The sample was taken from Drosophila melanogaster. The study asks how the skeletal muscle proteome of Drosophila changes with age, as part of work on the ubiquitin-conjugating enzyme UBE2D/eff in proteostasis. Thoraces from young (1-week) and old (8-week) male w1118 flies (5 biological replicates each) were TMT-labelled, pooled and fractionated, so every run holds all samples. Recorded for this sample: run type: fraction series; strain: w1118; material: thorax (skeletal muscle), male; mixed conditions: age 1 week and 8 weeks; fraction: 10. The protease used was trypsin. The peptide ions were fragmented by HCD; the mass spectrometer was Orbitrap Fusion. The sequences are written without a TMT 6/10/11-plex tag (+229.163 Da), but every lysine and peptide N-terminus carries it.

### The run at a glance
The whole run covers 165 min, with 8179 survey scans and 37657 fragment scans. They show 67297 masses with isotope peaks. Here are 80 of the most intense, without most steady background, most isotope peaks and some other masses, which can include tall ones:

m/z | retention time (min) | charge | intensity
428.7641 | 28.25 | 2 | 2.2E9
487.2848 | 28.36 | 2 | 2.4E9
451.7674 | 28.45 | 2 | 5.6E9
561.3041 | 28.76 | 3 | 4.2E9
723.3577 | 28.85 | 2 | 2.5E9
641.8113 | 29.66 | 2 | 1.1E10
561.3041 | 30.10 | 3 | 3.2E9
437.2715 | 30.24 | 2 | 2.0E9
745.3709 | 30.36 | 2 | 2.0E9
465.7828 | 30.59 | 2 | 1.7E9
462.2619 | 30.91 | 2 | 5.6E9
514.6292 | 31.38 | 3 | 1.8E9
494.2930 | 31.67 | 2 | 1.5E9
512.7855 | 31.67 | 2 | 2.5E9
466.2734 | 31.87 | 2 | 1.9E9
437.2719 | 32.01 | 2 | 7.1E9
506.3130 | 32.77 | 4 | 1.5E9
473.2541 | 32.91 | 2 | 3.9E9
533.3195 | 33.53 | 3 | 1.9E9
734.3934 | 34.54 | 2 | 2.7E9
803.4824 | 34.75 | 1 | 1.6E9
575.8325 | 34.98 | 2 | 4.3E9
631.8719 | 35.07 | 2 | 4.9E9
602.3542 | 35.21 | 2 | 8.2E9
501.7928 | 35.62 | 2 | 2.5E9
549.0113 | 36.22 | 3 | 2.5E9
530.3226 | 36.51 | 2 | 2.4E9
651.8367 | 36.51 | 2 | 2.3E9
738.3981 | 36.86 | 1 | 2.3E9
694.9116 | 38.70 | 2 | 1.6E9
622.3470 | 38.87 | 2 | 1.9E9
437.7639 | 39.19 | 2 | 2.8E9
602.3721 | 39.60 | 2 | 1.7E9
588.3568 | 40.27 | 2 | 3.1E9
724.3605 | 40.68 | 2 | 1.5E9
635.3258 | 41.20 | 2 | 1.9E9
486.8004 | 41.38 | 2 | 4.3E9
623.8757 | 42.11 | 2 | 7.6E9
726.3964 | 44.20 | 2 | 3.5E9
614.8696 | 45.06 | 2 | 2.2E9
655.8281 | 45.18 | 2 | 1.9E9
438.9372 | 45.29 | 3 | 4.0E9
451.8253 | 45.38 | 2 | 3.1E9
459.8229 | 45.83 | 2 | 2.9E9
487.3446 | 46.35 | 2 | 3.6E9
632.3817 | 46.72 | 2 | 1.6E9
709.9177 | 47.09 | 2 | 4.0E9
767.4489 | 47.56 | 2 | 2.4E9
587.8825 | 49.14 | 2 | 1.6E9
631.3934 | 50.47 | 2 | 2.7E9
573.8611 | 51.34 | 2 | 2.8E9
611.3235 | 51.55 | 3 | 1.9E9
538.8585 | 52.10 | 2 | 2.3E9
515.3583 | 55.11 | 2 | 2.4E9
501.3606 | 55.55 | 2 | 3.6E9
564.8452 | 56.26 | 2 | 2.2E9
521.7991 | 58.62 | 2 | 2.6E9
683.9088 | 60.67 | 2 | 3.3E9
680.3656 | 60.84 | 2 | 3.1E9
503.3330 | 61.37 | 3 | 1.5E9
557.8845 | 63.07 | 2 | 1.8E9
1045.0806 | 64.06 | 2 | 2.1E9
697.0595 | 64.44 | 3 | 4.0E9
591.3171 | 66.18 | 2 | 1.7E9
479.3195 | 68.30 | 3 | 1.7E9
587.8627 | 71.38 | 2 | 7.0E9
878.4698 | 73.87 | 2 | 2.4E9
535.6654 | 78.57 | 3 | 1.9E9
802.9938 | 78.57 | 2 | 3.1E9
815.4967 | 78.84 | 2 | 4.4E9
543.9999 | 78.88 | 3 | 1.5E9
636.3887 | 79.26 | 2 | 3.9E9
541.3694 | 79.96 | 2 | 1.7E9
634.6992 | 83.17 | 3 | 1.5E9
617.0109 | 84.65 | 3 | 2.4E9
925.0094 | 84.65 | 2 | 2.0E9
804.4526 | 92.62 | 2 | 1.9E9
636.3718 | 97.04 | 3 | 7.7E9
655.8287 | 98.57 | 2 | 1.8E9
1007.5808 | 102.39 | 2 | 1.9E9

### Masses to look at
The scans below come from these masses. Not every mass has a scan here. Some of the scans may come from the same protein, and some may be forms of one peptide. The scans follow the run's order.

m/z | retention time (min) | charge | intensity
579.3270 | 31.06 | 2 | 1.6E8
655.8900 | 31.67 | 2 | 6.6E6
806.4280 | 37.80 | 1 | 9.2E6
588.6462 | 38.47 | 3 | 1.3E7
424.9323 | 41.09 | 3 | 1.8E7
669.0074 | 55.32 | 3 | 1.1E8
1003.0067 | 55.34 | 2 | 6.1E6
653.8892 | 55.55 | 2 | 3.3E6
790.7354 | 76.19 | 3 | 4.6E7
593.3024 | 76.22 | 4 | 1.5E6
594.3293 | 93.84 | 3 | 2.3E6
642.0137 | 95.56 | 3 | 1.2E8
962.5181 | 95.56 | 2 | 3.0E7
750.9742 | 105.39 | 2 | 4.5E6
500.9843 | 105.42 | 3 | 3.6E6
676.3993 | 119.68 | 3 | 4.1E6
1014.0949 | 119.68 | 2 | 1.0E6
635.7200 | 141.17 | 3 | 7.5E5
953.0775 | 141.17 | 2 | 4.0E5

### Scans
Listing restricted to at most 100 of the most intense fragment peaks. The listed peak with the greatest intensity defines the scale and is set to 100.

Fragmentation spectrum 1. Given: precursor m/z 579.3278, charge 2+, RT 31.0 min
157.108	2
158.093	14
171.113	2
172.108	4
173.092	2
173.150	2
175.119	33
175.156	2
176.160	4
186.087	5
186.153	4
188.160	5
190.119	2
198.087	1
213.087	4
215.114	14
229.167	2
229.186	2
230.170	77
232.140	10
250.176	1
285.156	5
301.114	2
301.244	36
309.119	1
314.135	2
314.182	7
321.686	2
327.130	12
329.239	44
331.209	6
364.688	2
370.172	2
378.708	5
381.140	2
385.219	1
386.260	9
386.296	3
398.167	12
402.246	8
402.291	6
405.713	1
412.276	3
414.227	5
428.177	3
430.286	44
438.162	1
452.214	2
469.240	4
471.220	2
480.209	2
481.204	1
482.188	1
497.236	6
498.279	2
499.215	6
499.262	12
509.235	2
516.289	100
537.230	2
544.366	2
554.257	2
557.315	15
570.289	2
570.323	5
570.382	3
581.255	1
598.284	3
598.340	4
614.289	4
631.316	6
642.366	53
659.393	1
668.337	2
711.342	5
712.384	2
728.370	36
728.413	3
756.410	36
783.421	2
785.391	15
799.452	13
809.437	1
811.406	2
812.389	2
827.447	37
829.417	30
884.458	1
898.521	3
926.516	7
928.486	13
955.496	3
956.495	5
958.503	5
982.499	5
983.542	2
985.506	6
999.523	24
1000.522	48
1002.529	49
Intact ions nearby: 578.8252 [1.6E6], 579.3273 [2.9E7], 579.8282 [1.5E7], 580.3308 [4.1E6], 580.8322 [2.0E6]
Putative IDs:
1) VTPDNAVGR - 0.99
From: Eukaryotic translation initiation factor 3 subunit F-1 (eIF3f1, Q9VN50)
Assigned peaks:
mz,ion
175.119,y1 +R
232.140,y2 +G
331.209,y3 +V
402.246,y4 +A
516.289,y5 +N
631.316,y6 +D
728.370,y7 +P
364.688,y7 2+
829.417,y8 +T
329.239,b1 +V
430.286,b2 +T
642.366,b4 +PD
756.410,b5 +N
827.447,b6 +A
926.516,b7 +V
983.542,b8 +G
157.108,y1-H2O
158.093,y1-NH3
215.114,y2-NH3
314.182,y3-NH3
385.219,y4-NH3
499.262,y5-NH3
614.289,y6-NH3
711.342,y7-NH3
811.406,y8-H2O
812.389,y8-NH3
412.276,b2-H2O
809.437,b6-H2O
301.244,a1
402.291,a2
728.413,a5
799.452,a6
898.521,a7
570.323,parent-H2O 2+
171.113,internal-AV
186.087,internal-NA
213.087,internal-PD
285.156,internal-NAV
301.114,internal-DNA
314.135,internal-TPD
327.130,internal-PDN
398.167,internal-PDNA
428.177,internal-TPDN
497.236,internal-PDNAV
554.257,internal-PDNAVG
230.170,cleaved tag

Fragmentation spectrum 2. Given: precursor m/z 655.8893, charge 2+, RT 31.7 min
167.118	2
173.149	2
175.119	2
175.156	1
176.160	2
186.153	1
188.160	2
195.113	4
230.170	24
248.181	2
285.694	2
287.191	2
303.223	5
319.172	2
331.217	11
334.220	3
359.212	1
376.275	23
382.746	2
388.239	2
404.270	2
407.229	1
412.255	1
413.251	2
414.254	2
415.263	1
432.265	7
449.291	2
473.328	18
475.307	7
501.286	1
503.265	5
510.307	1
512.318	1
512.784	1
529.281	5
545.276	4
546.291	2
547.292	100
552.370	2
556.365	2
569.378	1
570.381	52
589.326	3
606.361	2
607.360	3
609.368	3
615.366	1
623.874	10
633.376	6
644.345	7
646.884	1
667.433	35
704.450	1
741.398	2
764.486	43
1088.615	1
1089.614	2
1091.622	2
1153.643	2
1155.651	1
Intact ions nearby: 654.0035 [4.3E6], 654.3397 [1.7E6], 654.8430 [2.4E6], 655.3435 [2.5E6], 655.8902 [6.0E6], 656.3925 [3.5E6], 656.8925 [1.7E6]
Putative IDs:
1) TTDPPPPK - 0.99
From: SD08549p (Dmel\CG7943, Q7K483)
Assigned peaks:
mz,ion
376.275,y1 +K
473.328,y2 +P
570.381,y3 +P
667.433,y4 +P
334.220,y4 2+
764.486,y5 +P
382.746,y5 2+
331.217,b1 +T
432.265,b2 +T
547.292,b3 +D
644.345,b4 +P
741.398,b5 +P
552.370,y3-H2O
414.254,b2-H2O
529.281,b3-H2O
303.223,a1
404.270,a2
646.884,parent-H2O 2+
167.118,internal-PP-CO
195.113,internal-PP
230.170,cleaved tag

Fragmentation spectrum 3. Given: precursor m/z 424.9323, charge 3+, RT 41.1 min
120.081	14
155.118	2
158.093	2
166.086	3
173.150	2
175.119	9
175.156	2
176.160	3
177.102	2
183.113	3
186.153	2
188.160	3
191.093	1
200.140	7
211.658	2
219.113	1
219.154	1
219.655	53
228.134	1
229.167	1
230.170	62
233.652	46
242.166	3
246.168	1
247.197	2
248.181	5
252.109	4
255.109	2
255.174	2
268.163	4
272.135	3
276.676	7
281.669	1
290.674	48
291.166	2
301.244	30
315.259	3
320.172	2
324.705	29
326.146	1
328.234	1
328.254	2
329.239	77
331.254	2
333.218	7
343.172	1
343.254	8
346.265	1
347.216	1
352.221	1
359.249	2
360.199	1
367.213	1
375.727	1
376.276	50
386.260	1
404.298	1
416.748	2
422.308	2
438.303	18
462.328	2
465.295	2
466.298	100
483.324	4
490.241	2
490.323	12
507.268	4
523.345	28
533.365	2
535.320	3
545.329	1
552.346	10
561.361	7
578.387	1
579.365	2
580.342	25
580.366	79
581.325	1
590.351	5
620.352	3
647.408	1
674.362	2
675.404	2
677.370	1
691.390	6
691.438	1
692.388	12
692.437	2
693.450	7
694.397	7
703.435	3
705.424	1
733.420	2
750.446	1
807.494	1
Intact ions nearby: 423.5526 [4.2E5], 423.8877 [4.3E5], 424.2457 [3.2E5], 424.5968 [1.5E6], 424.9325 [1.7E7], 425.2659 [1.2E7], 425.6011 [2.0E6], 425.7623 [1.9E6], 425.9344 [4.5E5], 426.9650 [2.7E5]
Putative IDs:
1) VHNIGFK - 0.99
From: Large ribosomal subunit protein eL31 (RpL31, Q9V597)
Assigned peaks:
mz,ion
376.276,y1 +K
523.345,y2 +F
580.366,y3 +G
693.450,y4 +I
807.494,y5 +N
329.239,b1 +V
466.298,b2 +H
233.652,b2 2+
580.342,b3 +N
290.674,b3 2+
347.216,b4 2+ +I
750.446,b5 +G
375.727,b5 2+
359.249,y1-NH3
281.669,b3-H2O 2+
733.420,b5-NH3
367.213,b5-NH3 2+
301.244,a1
438.303,a2
552.346,a3
200.140,internal-NI-CO
228.134,internal-NI
252.109,internal-HN
120.081,immonium F
230.170,cleaved tag

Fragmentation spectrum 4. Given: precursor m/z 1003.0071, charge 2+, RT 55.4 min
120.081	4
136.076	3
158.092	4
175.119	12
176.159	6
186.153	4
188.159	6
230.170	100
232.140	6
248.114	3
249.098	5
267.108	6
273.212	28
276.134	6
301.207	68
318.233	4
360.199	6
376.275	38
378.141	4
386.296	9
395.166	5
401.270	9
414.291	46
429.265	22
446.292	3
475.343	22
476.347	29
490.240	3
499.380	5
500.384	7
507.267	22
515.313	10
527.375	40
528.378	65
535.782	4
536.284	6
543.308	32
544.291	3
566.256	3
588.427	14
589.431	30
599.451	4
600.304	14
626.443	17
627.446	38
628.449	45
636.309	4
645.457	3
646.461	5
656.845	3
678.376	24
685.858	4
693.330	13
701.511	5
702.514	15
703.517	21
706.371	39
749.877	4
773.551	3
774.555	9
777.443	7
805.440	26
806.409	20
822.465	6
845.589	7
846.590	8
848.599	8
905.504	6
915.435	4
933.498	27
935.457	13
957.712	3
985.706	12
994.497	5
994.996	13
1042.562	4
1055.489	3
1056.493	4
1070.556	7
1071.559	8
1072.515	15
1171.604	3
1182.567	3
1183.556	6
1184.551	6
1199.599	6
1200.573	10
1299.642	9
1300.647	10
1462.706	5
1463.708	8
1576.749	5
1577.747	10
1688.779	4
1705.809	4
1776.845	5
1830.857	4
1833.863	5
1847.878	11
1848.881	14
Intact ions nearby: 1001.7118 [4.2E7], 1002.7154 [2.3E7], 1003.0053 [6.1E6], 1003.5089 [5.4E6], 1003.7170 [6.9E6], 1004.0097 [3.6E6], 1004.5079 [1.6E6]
Putative IDs:
1) AQNYVQHELGEFQGR - 0.99
From: GEO08987p1 (Dmel\CG5323, Q7JVK8)
Assigned peaks:
mz,ion
175.119,y1 +R
232.140,y2 +G
360.199,y3 +Q
507.267,y4 +F
636.309,y5 +E
693.330,y6 +G
806.409,y7 +L
935.457,y8 +E
1072.515,y9 +H
1200.573,y10 +Q
1299.642,y11 +V
1462.706,y12 +Y
1576.749,y13 +N
301.207,b1 +A
429.265,b2 +Q
543.308,b3 +N
706.371,b4 +Y
805.440,b5 +V
933.498,b6 +Q
1070.556,b7 +H
535.782,b7 2+
1199.599,b8 +E
600.304,b8 2+
656.845,b9 2+ +L
749.877,b11 2+ +GE
158.092,y1-NH3
490.240,y4-NH3
1055.489,y9-NH3
1183.556,y10-NH3
1182.567,b8-NH3
273.212,a1
401.270,a2
515.313,a3
678.376,a4
777.443,a5
905.504,a6
1042.562,a7
1171.604,a8
994.497,parent-NH3 2+
395.166,internal-QHE
120.081,immonium F
136.076,immonium Y
230.170,cleaved tag
1056.493,y9-NH3 isotope
1071.559,b7 isotope
1184.551,y10-NH3 isotope
1300.647,y11 isotope
1463.708,y12 isotope

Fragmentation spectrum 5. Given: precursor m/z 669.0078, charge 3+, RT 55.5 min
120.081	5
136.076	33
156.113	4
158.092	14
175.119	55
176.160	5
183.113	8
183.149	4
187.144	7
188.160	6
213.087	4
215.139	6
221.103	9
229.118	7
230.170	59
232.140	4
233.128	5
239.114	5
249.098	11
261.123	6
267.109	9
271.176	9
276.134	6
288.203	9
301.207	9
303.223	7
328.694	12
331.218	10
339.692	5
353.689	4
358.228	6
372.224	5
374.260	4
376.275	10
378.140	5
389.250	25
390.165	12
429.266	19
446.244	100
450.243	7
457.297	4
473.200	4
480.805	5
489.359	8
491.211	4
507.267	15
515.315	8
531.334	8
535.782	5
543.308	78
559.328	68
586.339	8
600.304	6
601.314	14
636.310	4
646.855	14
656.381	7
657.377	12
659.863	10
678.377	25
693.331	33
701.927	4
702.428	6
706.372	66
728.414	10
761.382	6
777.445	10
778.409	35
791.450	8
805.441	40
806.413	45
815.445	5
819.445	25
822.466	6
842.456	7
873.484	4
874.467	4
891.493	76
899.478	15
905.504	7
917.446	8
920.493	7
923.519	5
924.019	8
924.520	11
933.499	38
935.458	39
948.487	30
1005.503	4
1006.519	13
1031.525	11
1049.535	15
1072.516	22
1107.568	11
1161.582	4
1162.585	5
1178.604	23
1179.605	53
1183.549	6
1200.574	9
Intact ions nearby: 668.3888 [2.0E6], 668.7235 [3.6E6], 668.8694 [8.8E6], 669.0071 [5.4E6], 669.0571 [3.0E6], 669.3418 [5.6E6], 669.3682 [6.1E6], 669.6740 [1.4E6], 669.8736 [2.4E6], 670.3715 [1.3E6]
The same neutral mass as scan 4, in a different charge state and at about the same time. Recurring here: scan 4's y2, y4, y5, y6, y7, y8, y9 and y10.
Putative IDs:
1) AQNYVQHELGEFQGR - 0.99
From: GEO08987p1 (Dmel\CG5323, Q7JVK8)
Assigned peaks:
mz,ion
175.119,y1 +R
232.140,y2 +G
507.267,y4 +FQ
636.310,y5 +E
693.331,y6 +G
806.413,y7 +L
935.458,y8 +E
1072.516,y9 +H
1200.574,y10 +Q
301.207,b1 +A
429.266,b2 +Q
543.308,b3 +N
706.372,b4 +Y
805.441,b5 +V
933.499,b6 +Q
535.782,b7 2+ +H
600.304,b8 2+ +E
158.092,y1-NH3
917.446,y8-H2O
1183.549,y10-NH3
515.315,a3
678.377,a4
777.445,a5
905.504,a6
120.081,immonium F
136.076,immonium Y
230.170,cleaved tag

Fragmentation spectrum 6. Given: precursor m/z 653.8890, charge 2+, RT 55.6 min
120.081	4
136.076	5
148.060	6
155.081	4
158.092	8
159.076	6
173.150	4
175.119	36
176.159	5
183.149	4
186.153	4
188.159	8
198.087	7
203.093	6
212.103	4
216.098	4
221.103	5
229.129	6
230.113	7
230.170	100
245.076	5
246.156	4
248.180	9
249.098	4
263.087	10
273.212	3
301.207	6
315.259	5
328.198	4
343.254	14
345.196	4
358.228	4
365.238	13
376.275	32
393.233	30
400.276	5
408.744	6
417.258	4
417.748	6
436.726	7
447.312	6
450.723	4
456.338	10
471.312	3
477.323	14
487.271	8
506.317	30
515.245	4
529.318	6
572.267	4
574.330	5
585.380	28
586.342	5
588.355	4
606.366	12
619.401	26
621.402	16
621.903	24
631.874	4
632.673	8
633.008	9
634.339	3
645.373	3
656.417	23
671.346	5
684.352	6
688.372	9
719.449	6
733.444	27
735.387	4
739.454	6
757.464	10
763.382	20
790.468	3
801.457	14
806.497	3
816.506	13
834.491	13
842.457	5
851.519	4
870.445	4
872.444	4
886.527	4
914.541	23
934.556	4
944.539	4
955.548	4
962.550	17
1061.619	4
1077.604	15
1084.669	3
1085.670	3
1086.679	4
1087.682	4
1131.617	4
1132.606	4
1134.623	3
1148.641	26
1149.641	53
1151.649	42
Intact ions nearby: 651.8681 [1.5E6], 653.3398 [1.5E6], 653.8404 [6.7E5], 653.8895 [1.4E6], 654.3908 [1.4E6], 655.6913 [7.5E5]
Putative IDs:
1) YLLNTQVAR - 0.99
From: Aminopeptidase (Q6IDH1)
Assigned peaks:
mz,ion
175.119,y1 +R
246.156,y2 +A
574.330,y5 +TQV
688.372,y6 +N
801.457,y7 +L
914.541,y8 +L
393.233,b1 +Y
506.317,b2 +L
619.401,b3 +L
733.444,b4 +N
834.491,b5 +T
962.550,b6 +Q
1061.619,b7 +V
158.092,y1-NH3
229.129,y2-NH3
328.198,y3-NH3
671.346,y6-NH3
944.539,b6-H2O
365.238,a1
806.497,a5
934.556,a6
645.373,parent-NH3 2+
136.076,immonium Y
230.170,cleaved tag

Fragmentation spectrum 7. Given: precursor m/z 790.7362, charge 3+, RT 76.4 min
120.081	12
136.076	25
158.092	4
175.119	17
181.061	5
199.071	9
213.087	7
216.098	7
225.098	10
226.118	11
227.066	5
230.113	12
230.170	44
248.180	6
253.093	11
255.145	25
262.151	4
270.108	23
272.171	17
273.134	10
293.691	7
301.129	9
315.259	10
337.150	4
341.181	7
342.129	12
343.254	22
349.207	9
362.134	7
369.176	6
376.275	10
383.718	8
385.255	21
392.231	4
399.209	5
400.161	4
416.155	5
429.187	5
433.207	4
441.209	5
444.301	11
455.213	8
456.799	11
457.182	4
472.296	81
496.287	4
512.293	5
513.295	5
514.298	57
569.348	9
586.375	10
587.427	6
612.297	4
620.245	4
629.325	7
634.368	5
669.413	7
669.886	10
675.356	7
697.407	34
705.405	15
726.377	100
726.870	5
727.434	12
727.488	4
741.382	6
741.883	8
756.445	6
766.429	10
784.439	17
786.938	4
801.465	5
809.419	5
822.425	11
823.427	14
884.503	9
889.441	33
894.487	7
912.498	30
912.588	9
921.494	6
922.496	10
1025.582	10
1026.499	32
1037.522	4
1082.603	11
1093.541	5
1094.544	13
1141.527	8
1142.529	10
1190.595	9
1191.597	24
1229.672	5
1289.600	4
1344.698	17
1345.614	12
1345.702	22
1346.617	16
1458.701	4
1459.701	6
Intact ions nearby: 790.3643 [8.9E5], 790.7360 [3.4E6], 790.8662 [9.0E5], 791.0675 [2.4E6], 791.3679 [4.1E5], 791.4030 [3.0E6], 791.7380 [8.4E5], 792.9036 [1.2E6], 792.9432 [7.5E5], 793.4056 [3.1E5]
Putative IDs:
1) IEPQSQLGFDHYPDELPR - 0.99
From: GH27759p (Dmel\CG1136, Q9VZJ2)
Assigned peaks:
mz,ion
175.119,y1 +R
272.171,y2 +P
385.255,y3 +L
514.298,y4 +E
629.325,y5 +D
726.377,y6 +P
889.441,y7 +Y
1026.499,y8 +H
1141.527,y9 +D
1345.614,y11 +GF
1458.701,y12 +L
343.254,b1 +I
472.296,b2 +E
569.348,b3 +P
697.407,b4 +Q
784.439,b5 +S
912.498,b6 +Q
1025.582,b7 +L
1082.603,b8 +G
1229.672,b9 +F
1344.698,b10 +D
741.382,b11 2+ +H
158.092,y1-NH3
255.145,y2-NH3
496.287,y4-H2O
612.297,y5-NH3
766.429,b5-H2O
894.487,b6-H2O
315.259,a1
444.301,a2
669.413,a4
756.445,a5
884.503,a6
213.087,internal-PD
216.098,internal-QS
225.098,internal-DH-CO
226.118,internal-PQ
253.093,internal-DH
273.134,internal-HY-CO
301.129,internal-HY
342.129,internal-PDE
400.161,internal-FDH
416.155,internal-DHY
433.207,internal-LGFD
441.209,internal-PQSQ
455.213,internal-PDEL
457.182,internal-GFDH
120.081,immonium F
136.076,immonium Y
230.170,cleaved tag
741.883,b11 2+ isotope
1142.529,y9 isotope
1345.702,b10 isotope
1346.617,y11 isotope
1459.701,y12 isotope

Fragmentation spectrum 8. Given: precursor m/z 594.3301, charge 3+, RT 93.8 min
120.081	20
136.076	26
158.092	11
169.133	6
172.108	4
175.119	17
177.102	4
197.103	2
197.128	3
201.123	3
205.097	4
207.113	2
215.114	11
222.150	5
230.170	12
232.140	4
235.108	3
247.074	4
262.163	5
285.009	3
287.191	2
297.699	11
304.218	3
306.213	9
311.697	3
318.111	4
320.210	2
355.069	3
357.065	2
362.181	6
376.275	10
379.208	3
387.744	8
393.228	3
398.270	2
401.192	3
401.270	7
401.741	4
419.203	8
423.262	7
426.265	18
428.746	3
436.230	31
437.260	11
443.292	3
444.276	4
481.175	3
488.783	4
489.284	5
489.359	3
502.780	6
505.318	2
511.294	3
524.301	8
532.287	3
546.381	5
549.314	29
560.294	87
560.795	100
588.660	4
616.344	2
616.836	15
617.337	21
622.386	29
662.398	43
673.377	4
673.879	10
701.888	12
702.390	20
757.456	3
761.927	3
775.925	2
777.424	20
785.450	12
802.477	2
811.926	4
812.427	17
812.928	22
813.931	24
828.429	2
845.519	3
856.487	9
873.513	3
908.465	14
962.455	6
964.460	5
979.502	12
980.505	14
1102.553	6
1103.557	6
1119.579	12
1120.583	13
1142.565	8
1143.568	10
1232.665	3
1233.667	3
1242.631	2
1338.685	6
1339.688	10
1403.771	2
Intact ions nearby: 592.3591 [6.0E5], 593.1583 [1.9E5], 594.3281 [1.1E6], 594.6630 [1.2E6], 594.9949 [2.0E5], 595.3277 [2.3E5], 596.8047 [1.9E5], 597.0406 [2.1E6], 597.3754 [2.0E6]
Putative IDs:
1) GRPVYAMDILGFGR - 0.99
From: 1-acylglycerol-3-phosphate O-acyltransferase ABHD5 (puml, Q5U191)
Assigned peaks:
mz,ion
175.119,y1 +R
232.140,y2 +G
379.208,y3 +F
436.230,y4 +G
549.314,y5 +L
662.398,y6 +I
777.424,y7 +D
908.465,y8 +M
979.502,y9 +A
1142.565,y10 +Y
1338.685,y12 +PV
287.191,b1 +G
443.292,b2 +R
222.150,b2 2+
320.210,b4 2+ +PV
802.477,b5 +Y
401.741,b5 2+
873.513,b6 +A
437.260,b6 2+
502.780,b7 2+ +M
1119.579,b8 +D
560.294,b8 2+
1232.665,b9 +I
616.836,b9 2+
673.377,b10 2+ +L
701.888,b11 2+ +G
158.092,y1-NH3
215.114,y2-NH3
362.181,y3-NH3
419.203,y4-NH3
532.287,y5-NH3
426.265,b2-NH3
262.163,b3-NH3 2+
622.386,b4-NH3
311.697,b4-NH3 2+
785.450,b5-NH3
393.228,b5-NH3 2+
856.487,b6-NH3
428.746,b6-NH3 2+
1102.553,b8-NH3
845.519,a6
169.133,internal-PV-CO
177.102,internal-GF-CO
197.128,internal-PV
205.097,internal-GF
207.113,internal-YA-CO
235.108,internal-YA
247.074,internal-MD
318.111,internal-AMD
481.175,internal-YAMD
120.081,immonium F
136.076,immonium Y
230.170,cleaved tag
560.795,b8 2+ isotope
617.337,b9 2+ isotope
980.505,y9 isotope
1103.557,b8-NH3 isotope
1120.583,b8 isotope
1143.568,y10 isotope
1233.667,b9 isotope

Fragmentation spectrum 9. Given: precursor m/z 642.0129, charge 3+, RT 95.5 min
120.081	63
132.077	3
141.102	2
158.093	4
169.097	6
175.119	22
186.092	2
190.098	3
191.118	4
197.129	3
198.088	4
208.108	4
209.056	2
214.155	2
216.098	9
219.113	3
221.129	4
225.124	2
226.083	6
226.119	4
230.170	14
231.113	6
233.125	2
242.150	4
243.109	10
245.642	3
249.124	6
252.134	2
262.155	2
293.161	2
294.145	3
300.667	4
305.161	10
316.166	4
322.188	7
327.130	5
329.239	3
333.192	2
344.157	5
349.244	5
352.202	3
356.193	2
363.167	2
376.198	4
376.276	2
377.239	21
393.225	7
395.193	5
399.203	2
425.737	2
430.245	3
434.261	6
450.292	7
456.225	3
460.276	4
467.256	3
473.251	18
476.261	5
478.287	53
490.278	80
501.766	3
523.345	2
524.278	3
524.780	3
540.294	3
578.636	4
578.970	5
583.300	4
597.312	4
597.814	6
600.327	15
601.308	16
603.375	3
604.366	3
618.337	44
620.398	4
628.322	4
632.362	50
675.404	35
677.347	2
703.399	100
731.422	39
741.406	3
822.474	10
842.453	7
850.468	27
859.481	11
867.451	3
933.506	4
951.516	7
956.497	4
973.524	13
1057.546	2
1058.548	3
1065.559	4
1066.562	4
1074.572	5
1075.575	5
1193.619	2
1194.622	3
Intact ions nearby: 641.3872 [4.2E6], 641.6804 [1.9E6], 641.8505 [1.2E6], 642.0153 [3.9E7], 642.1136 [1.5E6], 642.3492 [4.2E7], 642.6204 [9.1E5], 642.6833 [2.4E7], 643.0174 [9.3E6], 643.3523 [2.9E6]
Putative IDs:
1) FTPGAFTNQIQPAFR - 0.99
From: Small ribosomal subunit protein uS2 (sta, P38979)
Assigned peaks:
mz,ion
175.119,y1 +R
322.188,y2 +F
393.225,y3 +A
490.278,y4 +P
245.642,y4 2+
618.337,y5 +Q
731.422,y6 +I
859.481,y7 +Q
430.245,y7 2+
973.524,y8 +N
1074.572,y9 +T
377.239,b1 +F
478.287,b2 +T
632.362,b4 +PG
703.399,b5 +A
850.468,b6 +F
951.516,b7 +T
1065.559,b8 +N
1193.619,b9 +Q
158.093,y1-NH3
305.161,y2-NH3
376.198,y3-NH3
473.251,y4-NH3
601.308,y5-NH3
842.453,y7-NH3
956.497,y8-NH3
1057.546,y9-NH3
460.276,b2-H2O
933.506,b7-H2O
349.244,a1
450.292,a2
604.366,a4
675.404,a5
822.474,a6
141.102,internal-PA-CO
169.097,internal-PA
191.118,internal-AF-CO
198.088,internal-TN-H2O
214.155,internal-QI-CO
216.098,internal-TN
219.113,internal-AF
221.129,internal-FT-CO
226.119,internal-QP
231.113,internal-FT-H2O
242.150,internal-QI
243.109,internal-NQ
249.124,internal-FT
316.166,internal-PAF
344.157,internal-TNQ
356.193,internal-NQI
363.167,internal-FTN
120.081,immonium F
230.170,cleaved tag
1058.548,y9-NH3 isotope
1066.562,b8 isotope
1075.575,y9 isotope
1194.622,b9 isotope

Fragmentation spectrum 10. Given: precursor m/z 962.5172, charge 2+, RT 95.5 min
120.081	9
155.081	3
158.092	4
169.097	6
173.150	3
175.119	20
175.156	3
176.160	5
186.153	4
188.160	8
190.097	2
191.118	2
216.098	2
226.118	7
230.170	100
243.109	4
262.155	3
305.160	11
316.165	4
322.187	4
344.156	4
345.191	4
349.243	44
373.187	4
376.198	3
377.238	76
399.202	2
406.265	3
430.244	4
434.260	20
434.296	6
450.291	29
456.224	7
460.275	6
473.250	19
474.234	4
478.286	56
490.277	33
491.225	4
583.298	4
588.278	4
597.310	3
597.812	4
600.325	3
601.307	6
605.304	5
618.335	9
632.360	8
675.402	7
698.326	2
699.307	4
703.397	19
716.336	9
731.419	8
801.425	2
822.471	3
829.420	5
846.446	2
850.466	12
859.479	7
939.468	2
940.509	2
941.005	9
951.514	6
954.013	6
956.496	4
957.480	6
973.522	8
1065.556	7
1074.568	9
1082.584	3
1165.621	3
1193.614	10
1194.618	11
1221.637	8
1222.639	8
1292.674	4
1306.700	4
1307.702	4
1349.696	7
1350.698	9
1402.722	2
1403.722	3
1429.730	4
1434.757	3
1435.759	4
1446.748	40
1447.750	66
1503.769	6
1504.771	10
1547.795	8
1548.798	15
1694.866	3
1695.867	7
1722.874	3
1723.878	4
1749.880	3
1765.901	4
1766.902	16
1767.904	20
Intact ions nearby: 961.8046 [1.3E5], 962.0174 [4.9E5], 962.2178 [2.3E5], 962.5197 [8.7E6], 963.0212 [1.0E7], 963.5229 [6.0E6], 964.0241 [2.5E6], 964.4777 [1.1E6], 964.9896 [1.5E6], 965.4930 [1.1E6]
Same neutral mass as scan 9, at another charge and at about the same time. Shared peaks include scan 9's y2, y4, y5, y6, y7, y7 2+, y8 and y9.
Putative IDs:
1) FTPGAFTNQIQPAFR - 0.99
From: Small ribosomal subunit protein uS2 (sta, P38979)
Assigned peaks:
mz,ion
175.119,y1 +R
322.187,y2 +F
490.277,y4 +PA
618.335,y5 +Q
731.419,y6 +I
859.479,y7 +Q
430.244,y7 2+
973.522,y8 +N
1074.568,y9 +T
1221.637,y10 +F
1292.674,y11 +A
1349.696,y12 +G
1446.748,y13 +P
1547.795,y14 +T
377.238,b1 +F
478.286,b2 +T
632.360,b4 +PG
703.397,b5 +A
850.466,b6 +F
951.514,b7 +T
1065.556,b8 +N
1193.614,b9 +Q
1306.700,b10 +I
1434.757,b11 +Q
158.092,y1-NH3
305.160,y2-NH3
376.198,y3-NH3
473.250,y4-NH3
601.307,y5-NH3
956.496,y8-NH3
1429.730,y13-NH3
460.275,b2-H2O
349.243,a1
450.291,a2
675.402,a5
822.471,a6
1165.621,a9
954.013,parent-NH3 2+
155.081,internal-PG
169.097,internal-PA
216.098,internal-TN
226.118,internal-QP
243.109,internal-NQ
316.165,internal-PAF
344.156,internal-TNQ
373.187,internal-PGAF
474.234,internal-PGAFT
491.225,internal-FTNQ
588.278,internal-PGAFTN
120.081,immonium F
230.170,cleaved tag
1194.618,b9 isotope
1222.639,y10 isotope
1307.702,b10 isotope
1350.698,y12 isotope
1435.759,b11 isotope
1447.750,y13 isotope

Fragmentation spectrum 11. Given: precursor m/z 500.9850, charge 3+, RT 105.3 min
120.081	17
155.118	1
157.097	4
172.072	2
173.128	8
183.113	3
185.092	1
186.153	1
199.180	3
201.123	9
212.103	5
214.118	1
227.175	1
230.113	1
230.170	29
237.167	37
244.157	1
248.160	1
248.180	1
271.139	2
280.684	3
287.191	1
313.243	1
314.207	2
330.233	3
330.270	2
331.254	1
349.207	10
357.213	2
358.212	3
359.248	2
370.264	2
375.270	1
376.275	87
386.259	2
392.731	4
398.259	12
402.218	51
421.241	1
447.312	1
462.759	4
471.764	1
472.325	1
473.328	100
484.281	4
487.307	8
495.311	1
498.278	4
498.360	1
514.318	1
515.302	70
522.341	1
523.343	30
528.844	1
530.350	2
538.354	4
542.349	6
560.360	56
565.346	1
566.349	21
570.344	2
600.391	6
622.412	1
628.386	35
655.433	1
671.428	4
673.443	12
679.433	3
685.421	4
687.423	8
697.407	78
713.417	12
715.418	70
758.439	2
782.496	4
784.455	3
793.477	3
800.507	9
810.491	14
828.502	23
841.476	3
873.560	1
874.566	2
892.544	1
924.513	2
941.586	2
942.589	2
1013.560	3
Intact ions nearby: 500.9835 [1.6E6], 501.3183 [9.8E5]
Putative IDs:
1) GDIISLISPK - 0.99
From: Mitochondrial inner membrane protease subunit 2 (Immp2, Q4QQ12)
Assigned peaks:
mz,ion
376.275,y1 +K
473.328,y2 +P
237.167,y2 2+
560.360,y3 +S
280.684,y3 2+
673.443,y4 +I
873.560,y6 +SL
287.191,b1 +G
402.218,b2 +D
515.302,b3 +I
628.386,b4 +I
715.418,b5 +S
828.502,b6 +L
941.586,b7 +I
359.248,y1-NH3
542.349,y3-H2O
655.433,y4-H2O
697.407,b5-H2O
810.491,b6-H2O
487.307,a3
600.391,a4
687.423,a5
800.507,a6
495.311,parent-NH3 3+
157.097,internal-SP-CO
173.128,internal-IS-CO
183.113,internal-IS-H2O
185.092,internal-SP
199.180,internal-II-CO
201.123,internal-IS
227.175,internal-II
314.207,internal-IIS
230.170,cleaved tag
874.566,y6 isotope

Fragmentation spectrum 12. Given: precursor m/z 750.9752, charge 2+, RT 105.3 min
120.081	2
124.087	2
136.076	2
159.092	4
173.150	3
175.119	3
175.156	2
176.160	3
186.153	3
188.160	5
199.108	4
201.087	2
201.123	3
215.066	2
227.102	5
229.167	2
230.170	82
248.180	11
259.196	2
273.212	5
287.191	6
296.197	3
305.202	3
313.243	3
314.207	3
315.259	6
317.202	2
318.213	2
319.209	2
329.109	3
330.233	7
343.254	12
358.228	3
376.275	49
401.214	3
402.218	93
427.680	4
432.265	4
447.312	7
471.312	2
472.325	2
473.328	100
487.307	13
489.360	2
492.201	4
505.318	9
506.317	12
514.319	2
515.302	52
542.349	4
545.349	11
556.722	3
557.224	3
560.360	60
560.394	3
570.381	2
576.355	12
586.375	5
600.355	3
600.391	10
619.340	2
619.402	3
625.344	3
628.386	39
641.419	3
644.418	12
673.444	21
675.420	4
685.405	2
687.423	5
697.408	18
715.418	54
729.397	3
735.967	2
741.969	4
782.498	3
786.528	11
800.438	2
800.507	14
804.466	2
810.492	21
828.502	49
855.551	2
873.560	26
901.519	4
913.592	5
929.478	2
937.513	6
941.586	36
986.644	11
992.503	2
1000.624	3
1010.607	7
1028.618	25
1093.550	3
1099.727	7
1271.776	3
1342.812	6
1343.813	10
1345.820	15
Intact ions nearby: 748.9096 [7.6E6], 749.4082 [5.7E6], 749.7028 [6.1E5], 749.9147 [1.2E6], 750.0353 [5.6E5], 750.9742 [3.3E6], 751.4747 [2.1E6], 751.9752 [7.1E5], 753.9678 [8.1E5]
Same neutral mass as scan 11, in a different charge state and at about the same time. The peaks in common include that scan's b5, b6, b7, y1, y2, y3, y4 and y6.
Putative IDs:
1) GDIISLISPK - 0.99
From: Mitochondrial inner membrane protease subunit 2 (Immp2, Q4QQ12)
Assigned peaks:
mz,ion
376.275,y1 +K
473.328,y2 +P
560.360,y3 +S
673.444,y4 +I
786.528,y5 +L
873.560,y6 +S
986.644,y7 +I
1099.727,y8 +I
287.191,b1 +G
402.218,b2 +D
515.302,b3 +I
628.386,b4 +I
715.418,b5 +S
828.502,b6 +L
941.586,b7 +I
1028.618,b8 +S
542.349,y3-H2O
855.551,y6-H2O
697.408,b5-H2O
810.492,b6-H2O
1010.607,b8-H2O
259.196,a1
487.307,a3
600.391,a4
687.423,a5
800.507,a6
913.592,a7
1000.624,a8
741.969,parent-H2O 2+
201.123,internal-IS
296.197,internal-IIS-H2O
314.207,internal-IIS
230.170,cleaved tag

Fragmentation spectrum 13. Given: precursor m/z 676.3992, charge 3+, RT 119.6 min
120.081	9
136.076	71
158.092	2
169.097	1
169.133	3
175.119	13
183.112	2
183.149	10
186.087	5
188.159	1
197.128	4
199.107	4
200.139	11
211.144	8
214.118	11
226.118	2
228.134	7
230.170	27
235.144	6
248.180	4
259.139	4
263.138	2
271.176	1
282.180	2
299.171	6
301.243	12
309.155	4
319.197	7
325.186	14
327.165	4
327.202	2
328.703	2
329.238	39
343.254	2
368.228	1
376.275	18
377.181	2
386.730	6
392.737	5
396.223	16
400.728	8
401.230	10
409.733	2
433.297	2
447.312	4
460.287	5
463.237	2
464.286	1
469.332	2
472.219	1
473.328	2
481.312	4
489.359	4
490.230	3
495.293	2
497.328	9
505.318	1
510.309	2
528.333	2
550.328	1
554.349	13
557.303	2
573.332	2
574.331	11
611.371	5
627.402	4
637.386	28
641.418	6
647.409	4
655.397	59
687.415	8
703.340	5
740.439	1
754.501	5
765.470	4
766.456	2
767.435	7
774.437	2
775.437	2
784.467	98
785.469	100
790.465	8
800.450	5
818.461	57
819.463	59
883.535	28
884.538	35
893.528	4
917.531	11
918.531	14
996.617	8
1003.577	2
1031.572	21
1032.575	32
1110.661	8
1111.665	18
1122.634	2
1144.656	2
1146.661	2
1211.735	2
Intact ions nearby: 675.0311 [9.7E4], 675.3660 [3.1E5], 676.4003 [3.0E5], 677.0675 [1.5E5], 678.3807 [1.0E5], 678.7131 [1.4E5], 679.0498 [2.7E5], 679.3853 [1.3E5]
Putative IDs:
1) VPAGTYVNIVPLNALTR - 0.99
From: Probable cytochrome P450 12a4, mitochondrial (Cyp12a4, Q9VE00)
Assigned peaks:
mz,ion
175.119,y1 +R
460.287,y4 +ALT
574.331,y5 +N
687.415,y6 +L
784.467,y7 +P
392.737,y7 2+
883.535,y8 +V
996.617,y9 +I
1110.661,y10 +N
329.238,b1 +V
497.328,b3 +PA
554.349,b4 +G
655.397,b5 +T
818.461,b6 +Y
917.531,b7 +V
1031.572,b8 +N
1144.656,b9 +I
158.092,y1-NH3
259.139,y2-NH3
557.303,y5-NH3
766.456,y7-H2O
767.435,y7-NH3
637.386,b5-H2O
800.450,b6-H2O
301.243,a1
469.332,a3
627.402,a5
790.465,a6
1003.577,a8
169.097,internal-PA
169.133,internal-VP-CO
183.149,internal-PL-CO
186.087,internal-NA
197.128,internal-VP
200.139,internal-NI-CO
211.144,internal-PL
214.118,internal-VN
226.118,internal-PAG
228.134,internal-NI
235.144,internal-YV-CO
263.138,internal-YV
299.171,internal-LNA
325.186,internal-PLN
327.165,internal-PAGT
327.202,internal-VNI
377.181,internal-YVN
396.223,internal-PLNA
490.230,internal-PAGTY
136.076,immonium Y
230.170,cleaved tag
785.469,y7 isotope
819.463,b6 isotope

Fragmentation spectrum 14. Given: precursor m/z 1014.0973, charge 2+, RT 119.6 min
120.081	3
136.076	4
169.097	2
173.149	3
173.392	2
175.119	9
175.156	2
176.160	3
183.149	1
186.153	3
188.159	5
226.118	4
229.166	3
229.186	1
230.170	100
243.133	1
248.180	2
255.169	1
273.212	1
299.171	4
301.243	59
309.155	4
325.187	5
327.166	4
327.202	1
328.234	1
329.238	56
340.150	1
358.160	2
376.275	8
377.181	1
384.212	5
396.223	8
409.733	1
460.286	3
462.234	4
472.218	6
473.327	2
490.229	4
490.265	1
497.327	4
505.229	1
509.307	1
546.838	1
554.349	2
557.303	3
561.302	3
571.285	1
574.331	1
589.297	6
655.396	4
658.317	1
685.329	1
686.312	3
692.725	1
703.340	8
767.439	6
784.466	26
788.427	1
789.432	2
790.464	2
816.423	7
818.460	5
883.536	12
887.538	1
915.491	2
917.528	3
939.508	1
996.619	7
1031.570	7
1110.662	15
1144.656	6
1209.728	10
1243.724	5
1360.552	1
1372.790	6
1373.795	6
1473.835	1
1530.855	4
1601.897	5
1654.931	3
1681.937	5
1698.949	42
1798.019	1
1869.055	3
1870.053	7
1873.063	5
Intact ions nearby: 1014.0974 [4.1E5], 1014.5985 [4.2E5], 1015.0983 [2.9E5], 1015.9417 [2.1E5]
The same neutral mass as scan 13, in a different charge state and at about the same time. Recurring here: scan 13's b9, y1, y4, y5, y7, y8, y9 and y10.
Putative IDs:
1) VPAGTYVNIVPLNALTR - 0.99
From: Probable cytochrome P450 12a4, mitochondrial (Cyp12a4, Q9VE00)
Assigned peaks:
mz,ion
175.119,y1 +R
460.286,y4 +ALT
574.331,y5 +N
784.466,y7 +PL
883.536,y8 +V
996.619,y9 +I
1110.662,y10 +N
1209.728,y11 +V
1372.790,y12 +Y
1473.835,y13 +T
1530.855,y14 +G
1601.897,y15 +A
1698.949,y16 +P
329.238,b1 +V
497.327,b3 +PA
554.349,b4 +G
655.396,b5 +T
818.460,b6 +Y
917.528,b7 +V
1031.570,b8 +N
1144.656,b9 +I
1243.724,b10 +V
557.303,y5-NH3
767.439,y7-NH3
1681.937,y16-NH3
301.243,a1
790.464,a6
169.097,internal-PA
226.118,internal-PAG
299.171,internal-LNA
325.187,internal-PLN
327.166,internal-PAGT
327.202,internal-VNI
377.181,internal-YVN
396.223,internal-PLNA
490.229,internal-PAGTY
490.265,internal-YVNI
509.307,internal-PLNAL
589.297,internal-PAGTYV
136.076,immonium Y
230.170,cleaved tag
1373.795,y12 isotope

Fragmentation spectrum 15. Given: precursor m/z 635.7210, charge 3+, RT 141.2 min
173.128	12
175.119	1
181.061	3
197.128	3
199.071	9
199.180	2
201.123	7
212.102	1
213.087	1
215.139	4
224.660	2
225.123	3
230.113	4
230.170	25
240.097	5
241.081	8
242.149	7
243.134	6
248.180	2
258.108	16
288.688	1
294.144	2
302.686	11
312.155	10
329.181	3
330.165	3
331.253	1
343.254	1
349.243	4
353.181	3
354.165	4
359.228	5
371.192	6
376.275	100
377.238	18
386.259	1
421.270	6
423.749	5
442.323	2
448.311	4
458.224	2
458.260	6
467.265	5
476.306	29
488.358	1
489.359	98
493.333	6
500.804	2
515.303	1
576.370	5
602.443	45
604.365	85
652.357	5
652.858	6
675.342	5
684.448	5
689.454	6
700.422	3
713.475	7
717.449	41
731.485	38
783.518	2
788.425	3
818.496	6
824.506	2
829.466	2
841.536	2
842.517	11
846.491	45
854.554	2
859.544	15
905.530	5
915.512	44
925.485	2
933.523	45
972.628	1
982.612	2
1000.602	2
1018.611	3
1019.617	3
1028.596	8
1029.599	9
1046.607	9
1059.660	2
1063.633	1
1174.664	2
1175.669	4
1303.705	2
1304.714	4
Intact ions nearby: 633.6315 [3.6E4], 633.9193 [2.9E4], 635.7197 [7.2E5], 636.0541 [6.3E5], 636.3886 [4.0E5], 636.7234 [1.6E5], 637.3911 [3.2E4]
Putative IDs:
1) FVQLESLQELLK - 0.99
From: Golgi-specific brefeldin A-resistance guanine nucleotide exchange factor 1 (garz, A1Z8W8)
Assigned peaks:
mz,ion
376.275,y1 +K
489.359,y2 +L
602.443,y3 +L
731.485,y4 +E
859.544,y5 +Q
972.628,y6 +L
1059.660,y7 +S
377.238,b1 +F
476.306,b2 +V
604.365,b3 +Q
717.449,b4 +L
846.491,b5 +E
933.523,b6 +S
1046.607,b7 +L
1174.664,b8 +Q
1303.705,b9 +E
713.475,y4-H2O
841.536,y5-H2O
842.517,y5-NH3
421.270,y5-H2O 2+
700.422,b4-NH3
829.466,b5-NH3
915.512,b6-H2O
1028.596,b7-H2O
349.243,a1
448.311,a2
576.370,a3
689.454,a4
818.496,a5
905.530,a6
1018.611,a7
173.128,internal-SL-CO
201.123,internal-SL
215.139,internal-LE-CO
225.123,internal-LE-H2O
230.113,internal-QE-CO
240.097,internal-QE-H2O
242.149,internal-QL
243.134,internal-LE
258.108,internal-QE
312.155,internal-LES-H2O
329.181,internal-SLQ
330.165,internal-LES
353.181,internal-QLE-H2O
371.192,internal-QLE
458.224,internal-QLES
230.170,cleaved tag
1019.617,a7 isotope
1029.599,b7-H2O isotope

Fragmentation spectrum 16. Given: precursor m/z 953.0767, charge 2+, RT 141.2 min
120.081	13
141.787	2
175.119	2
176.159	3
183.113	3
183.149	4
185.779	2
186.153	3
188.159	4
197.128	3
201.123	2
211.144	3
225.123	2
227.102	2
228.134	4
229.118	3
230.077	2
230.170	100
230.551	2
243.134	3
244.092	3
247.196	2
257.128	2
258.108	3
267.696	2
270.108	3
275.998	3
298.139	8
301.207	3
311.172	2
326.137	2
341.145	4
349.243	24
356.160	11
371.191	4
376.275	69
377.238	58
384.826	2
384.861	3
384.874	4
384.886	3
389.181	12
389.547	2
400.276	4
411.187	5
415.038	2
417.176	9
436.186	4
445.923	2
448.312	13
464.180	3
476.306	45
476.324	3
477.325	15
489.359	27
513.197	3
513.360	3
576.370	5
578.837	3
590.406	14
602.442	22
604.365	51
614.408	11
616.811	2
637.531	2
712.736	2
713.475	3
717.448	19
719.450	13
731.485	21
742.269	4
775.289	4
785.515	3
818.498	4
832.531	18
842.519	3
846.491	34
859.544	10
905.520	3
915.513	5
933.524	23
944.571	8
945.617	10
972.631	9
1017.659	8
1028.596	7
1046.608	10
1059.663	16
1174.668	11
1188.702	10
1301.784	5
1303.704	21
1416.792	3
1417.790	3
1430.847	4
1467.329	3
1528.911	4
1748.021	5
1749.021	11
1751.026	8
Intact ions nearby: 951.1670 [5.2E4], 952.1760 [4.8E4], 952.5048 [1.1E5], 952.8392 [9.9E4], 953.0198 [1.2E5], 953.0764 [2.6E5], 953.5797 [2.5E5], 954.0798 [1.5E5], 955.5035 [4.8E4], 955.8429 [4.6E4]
Same neutral mass as scan 15, in a different charge state and at about the same time. The peaks in common include that scan's b9, y1, y2, y3, y4, y5, y6 and y7.
Putative IDs:
1) FVQLESLQELLK - 0.99
From: Golgi-specific brefeldin A-resistance guanine nucleotide exchange factor 1 (garz, A1Z8W8)
Assigned peaks:
mz,ion
376.275,y1 +K
489.359,y2 +L
602.442,y3 +L
731.485,y4 +E
859.544,y5 +Q
972.631,y6 +L
1059.663,y7 +S
1188.702,y8 +E
1301.784,y9 +L
1528.911,y11 +VQ
377.238,b1 +F
476.306,b2 +V
604.365,b3 +Q
717.448,b4 +L
846.491,b5 +E
933.524,b6 +S
1046.608,b7 +L
1174.668,b8 +Q
1303.704,b9 +E
1416.792,b10 +L
713.475,y4-H2O
842.519,y5-NH3
915.513,b6-H2O
1028.596,b7-H2O
349.243,a1
448.312,a2
576.370,a3
818.498,a5
944.571,parent-NH3 2+
183.113,internal-SL-H2O
201.123,internal-SL
225.123,internal-LE-H2O
228.134,internal-VQ
243.134,internal-LE
258.108,internal-QE
371.191,internal-QLE
120.081,immonium F
230.170,cleaved tag
1417.790,b10 isotope

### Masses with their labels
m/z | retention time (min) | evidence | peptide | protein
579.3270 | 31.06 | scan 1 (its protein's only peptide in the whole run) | VTPDNAVGR | eIF3f1 (rests on one peptide)
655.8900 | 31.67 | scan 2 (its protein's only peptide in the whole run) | TTDPPPPK | SD08549p (Q7K483) (rests on one peptide)
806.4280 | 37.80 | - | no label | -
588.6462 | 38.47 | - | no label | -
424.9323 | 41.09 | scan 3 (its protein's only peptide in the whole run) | VHNIGFK | RpL31 (rests on one peptide)
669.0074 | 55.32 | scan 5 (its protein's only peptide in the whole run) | AQNYVQHELGEFQGR | GEO08987p1 (Q7JVK8) (rests on one peptide)
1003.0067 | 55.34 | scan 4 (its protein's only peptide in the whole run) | AQNYVQHELGEFQGR | GEO08987p1 (Q7JVK8) (rests on one peptide)
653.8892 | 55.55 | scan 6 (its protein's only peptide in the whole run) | YLLNTQVAR | Aminopeptidase (Q6IDH1) (rests on one peptide)
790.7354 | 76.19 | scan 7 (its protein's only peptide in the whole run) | IEPQSQLGFDHYPDELPR | GH27759p (Q9VZJ2) (rests on one peptide)
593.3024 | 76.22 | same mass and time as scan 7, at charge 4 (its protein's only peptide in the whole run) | IEPQSQLGFDHYPDELPR | GH27759p (Q9VZJ2) (rests on one peptide)
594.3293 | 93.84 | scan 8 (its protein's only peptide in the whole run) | GRPVYAMDILGFGR | puml (rests on one peptide)
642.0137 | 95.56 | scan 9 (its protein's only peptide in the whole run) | FTPGAFTNQIQPAFR | sta (rests on one peptide)
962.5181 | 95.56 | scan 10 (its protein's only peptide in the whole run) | FTPGAFTNQIQPAFR | sta (rests on one peptide)
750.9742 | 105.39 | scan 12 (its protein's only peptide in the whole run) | GDIISLISPK | Immp2 (rests on one peptide)
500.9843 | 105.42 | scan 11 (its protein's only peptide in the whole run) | GDIISLISPK | Immp2 (rests on one peptide)
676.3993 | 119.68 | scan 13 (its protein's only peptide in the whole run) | VPAGTYVNIVPLNALTR | Cyp12a4 (rests on one peptide)
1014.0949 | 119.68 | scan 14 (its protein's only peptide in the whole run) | VPAGTYVNIVPLNALTR | Cyp12a4 (rests on one peptide)
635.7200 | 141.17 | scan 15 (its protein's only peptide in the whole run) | FVQLESLQELLK | garz (rests on one peptide)
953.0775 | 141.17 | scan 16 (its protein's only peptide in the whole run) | FVQLESLQELLK | garz (rests on one peptide)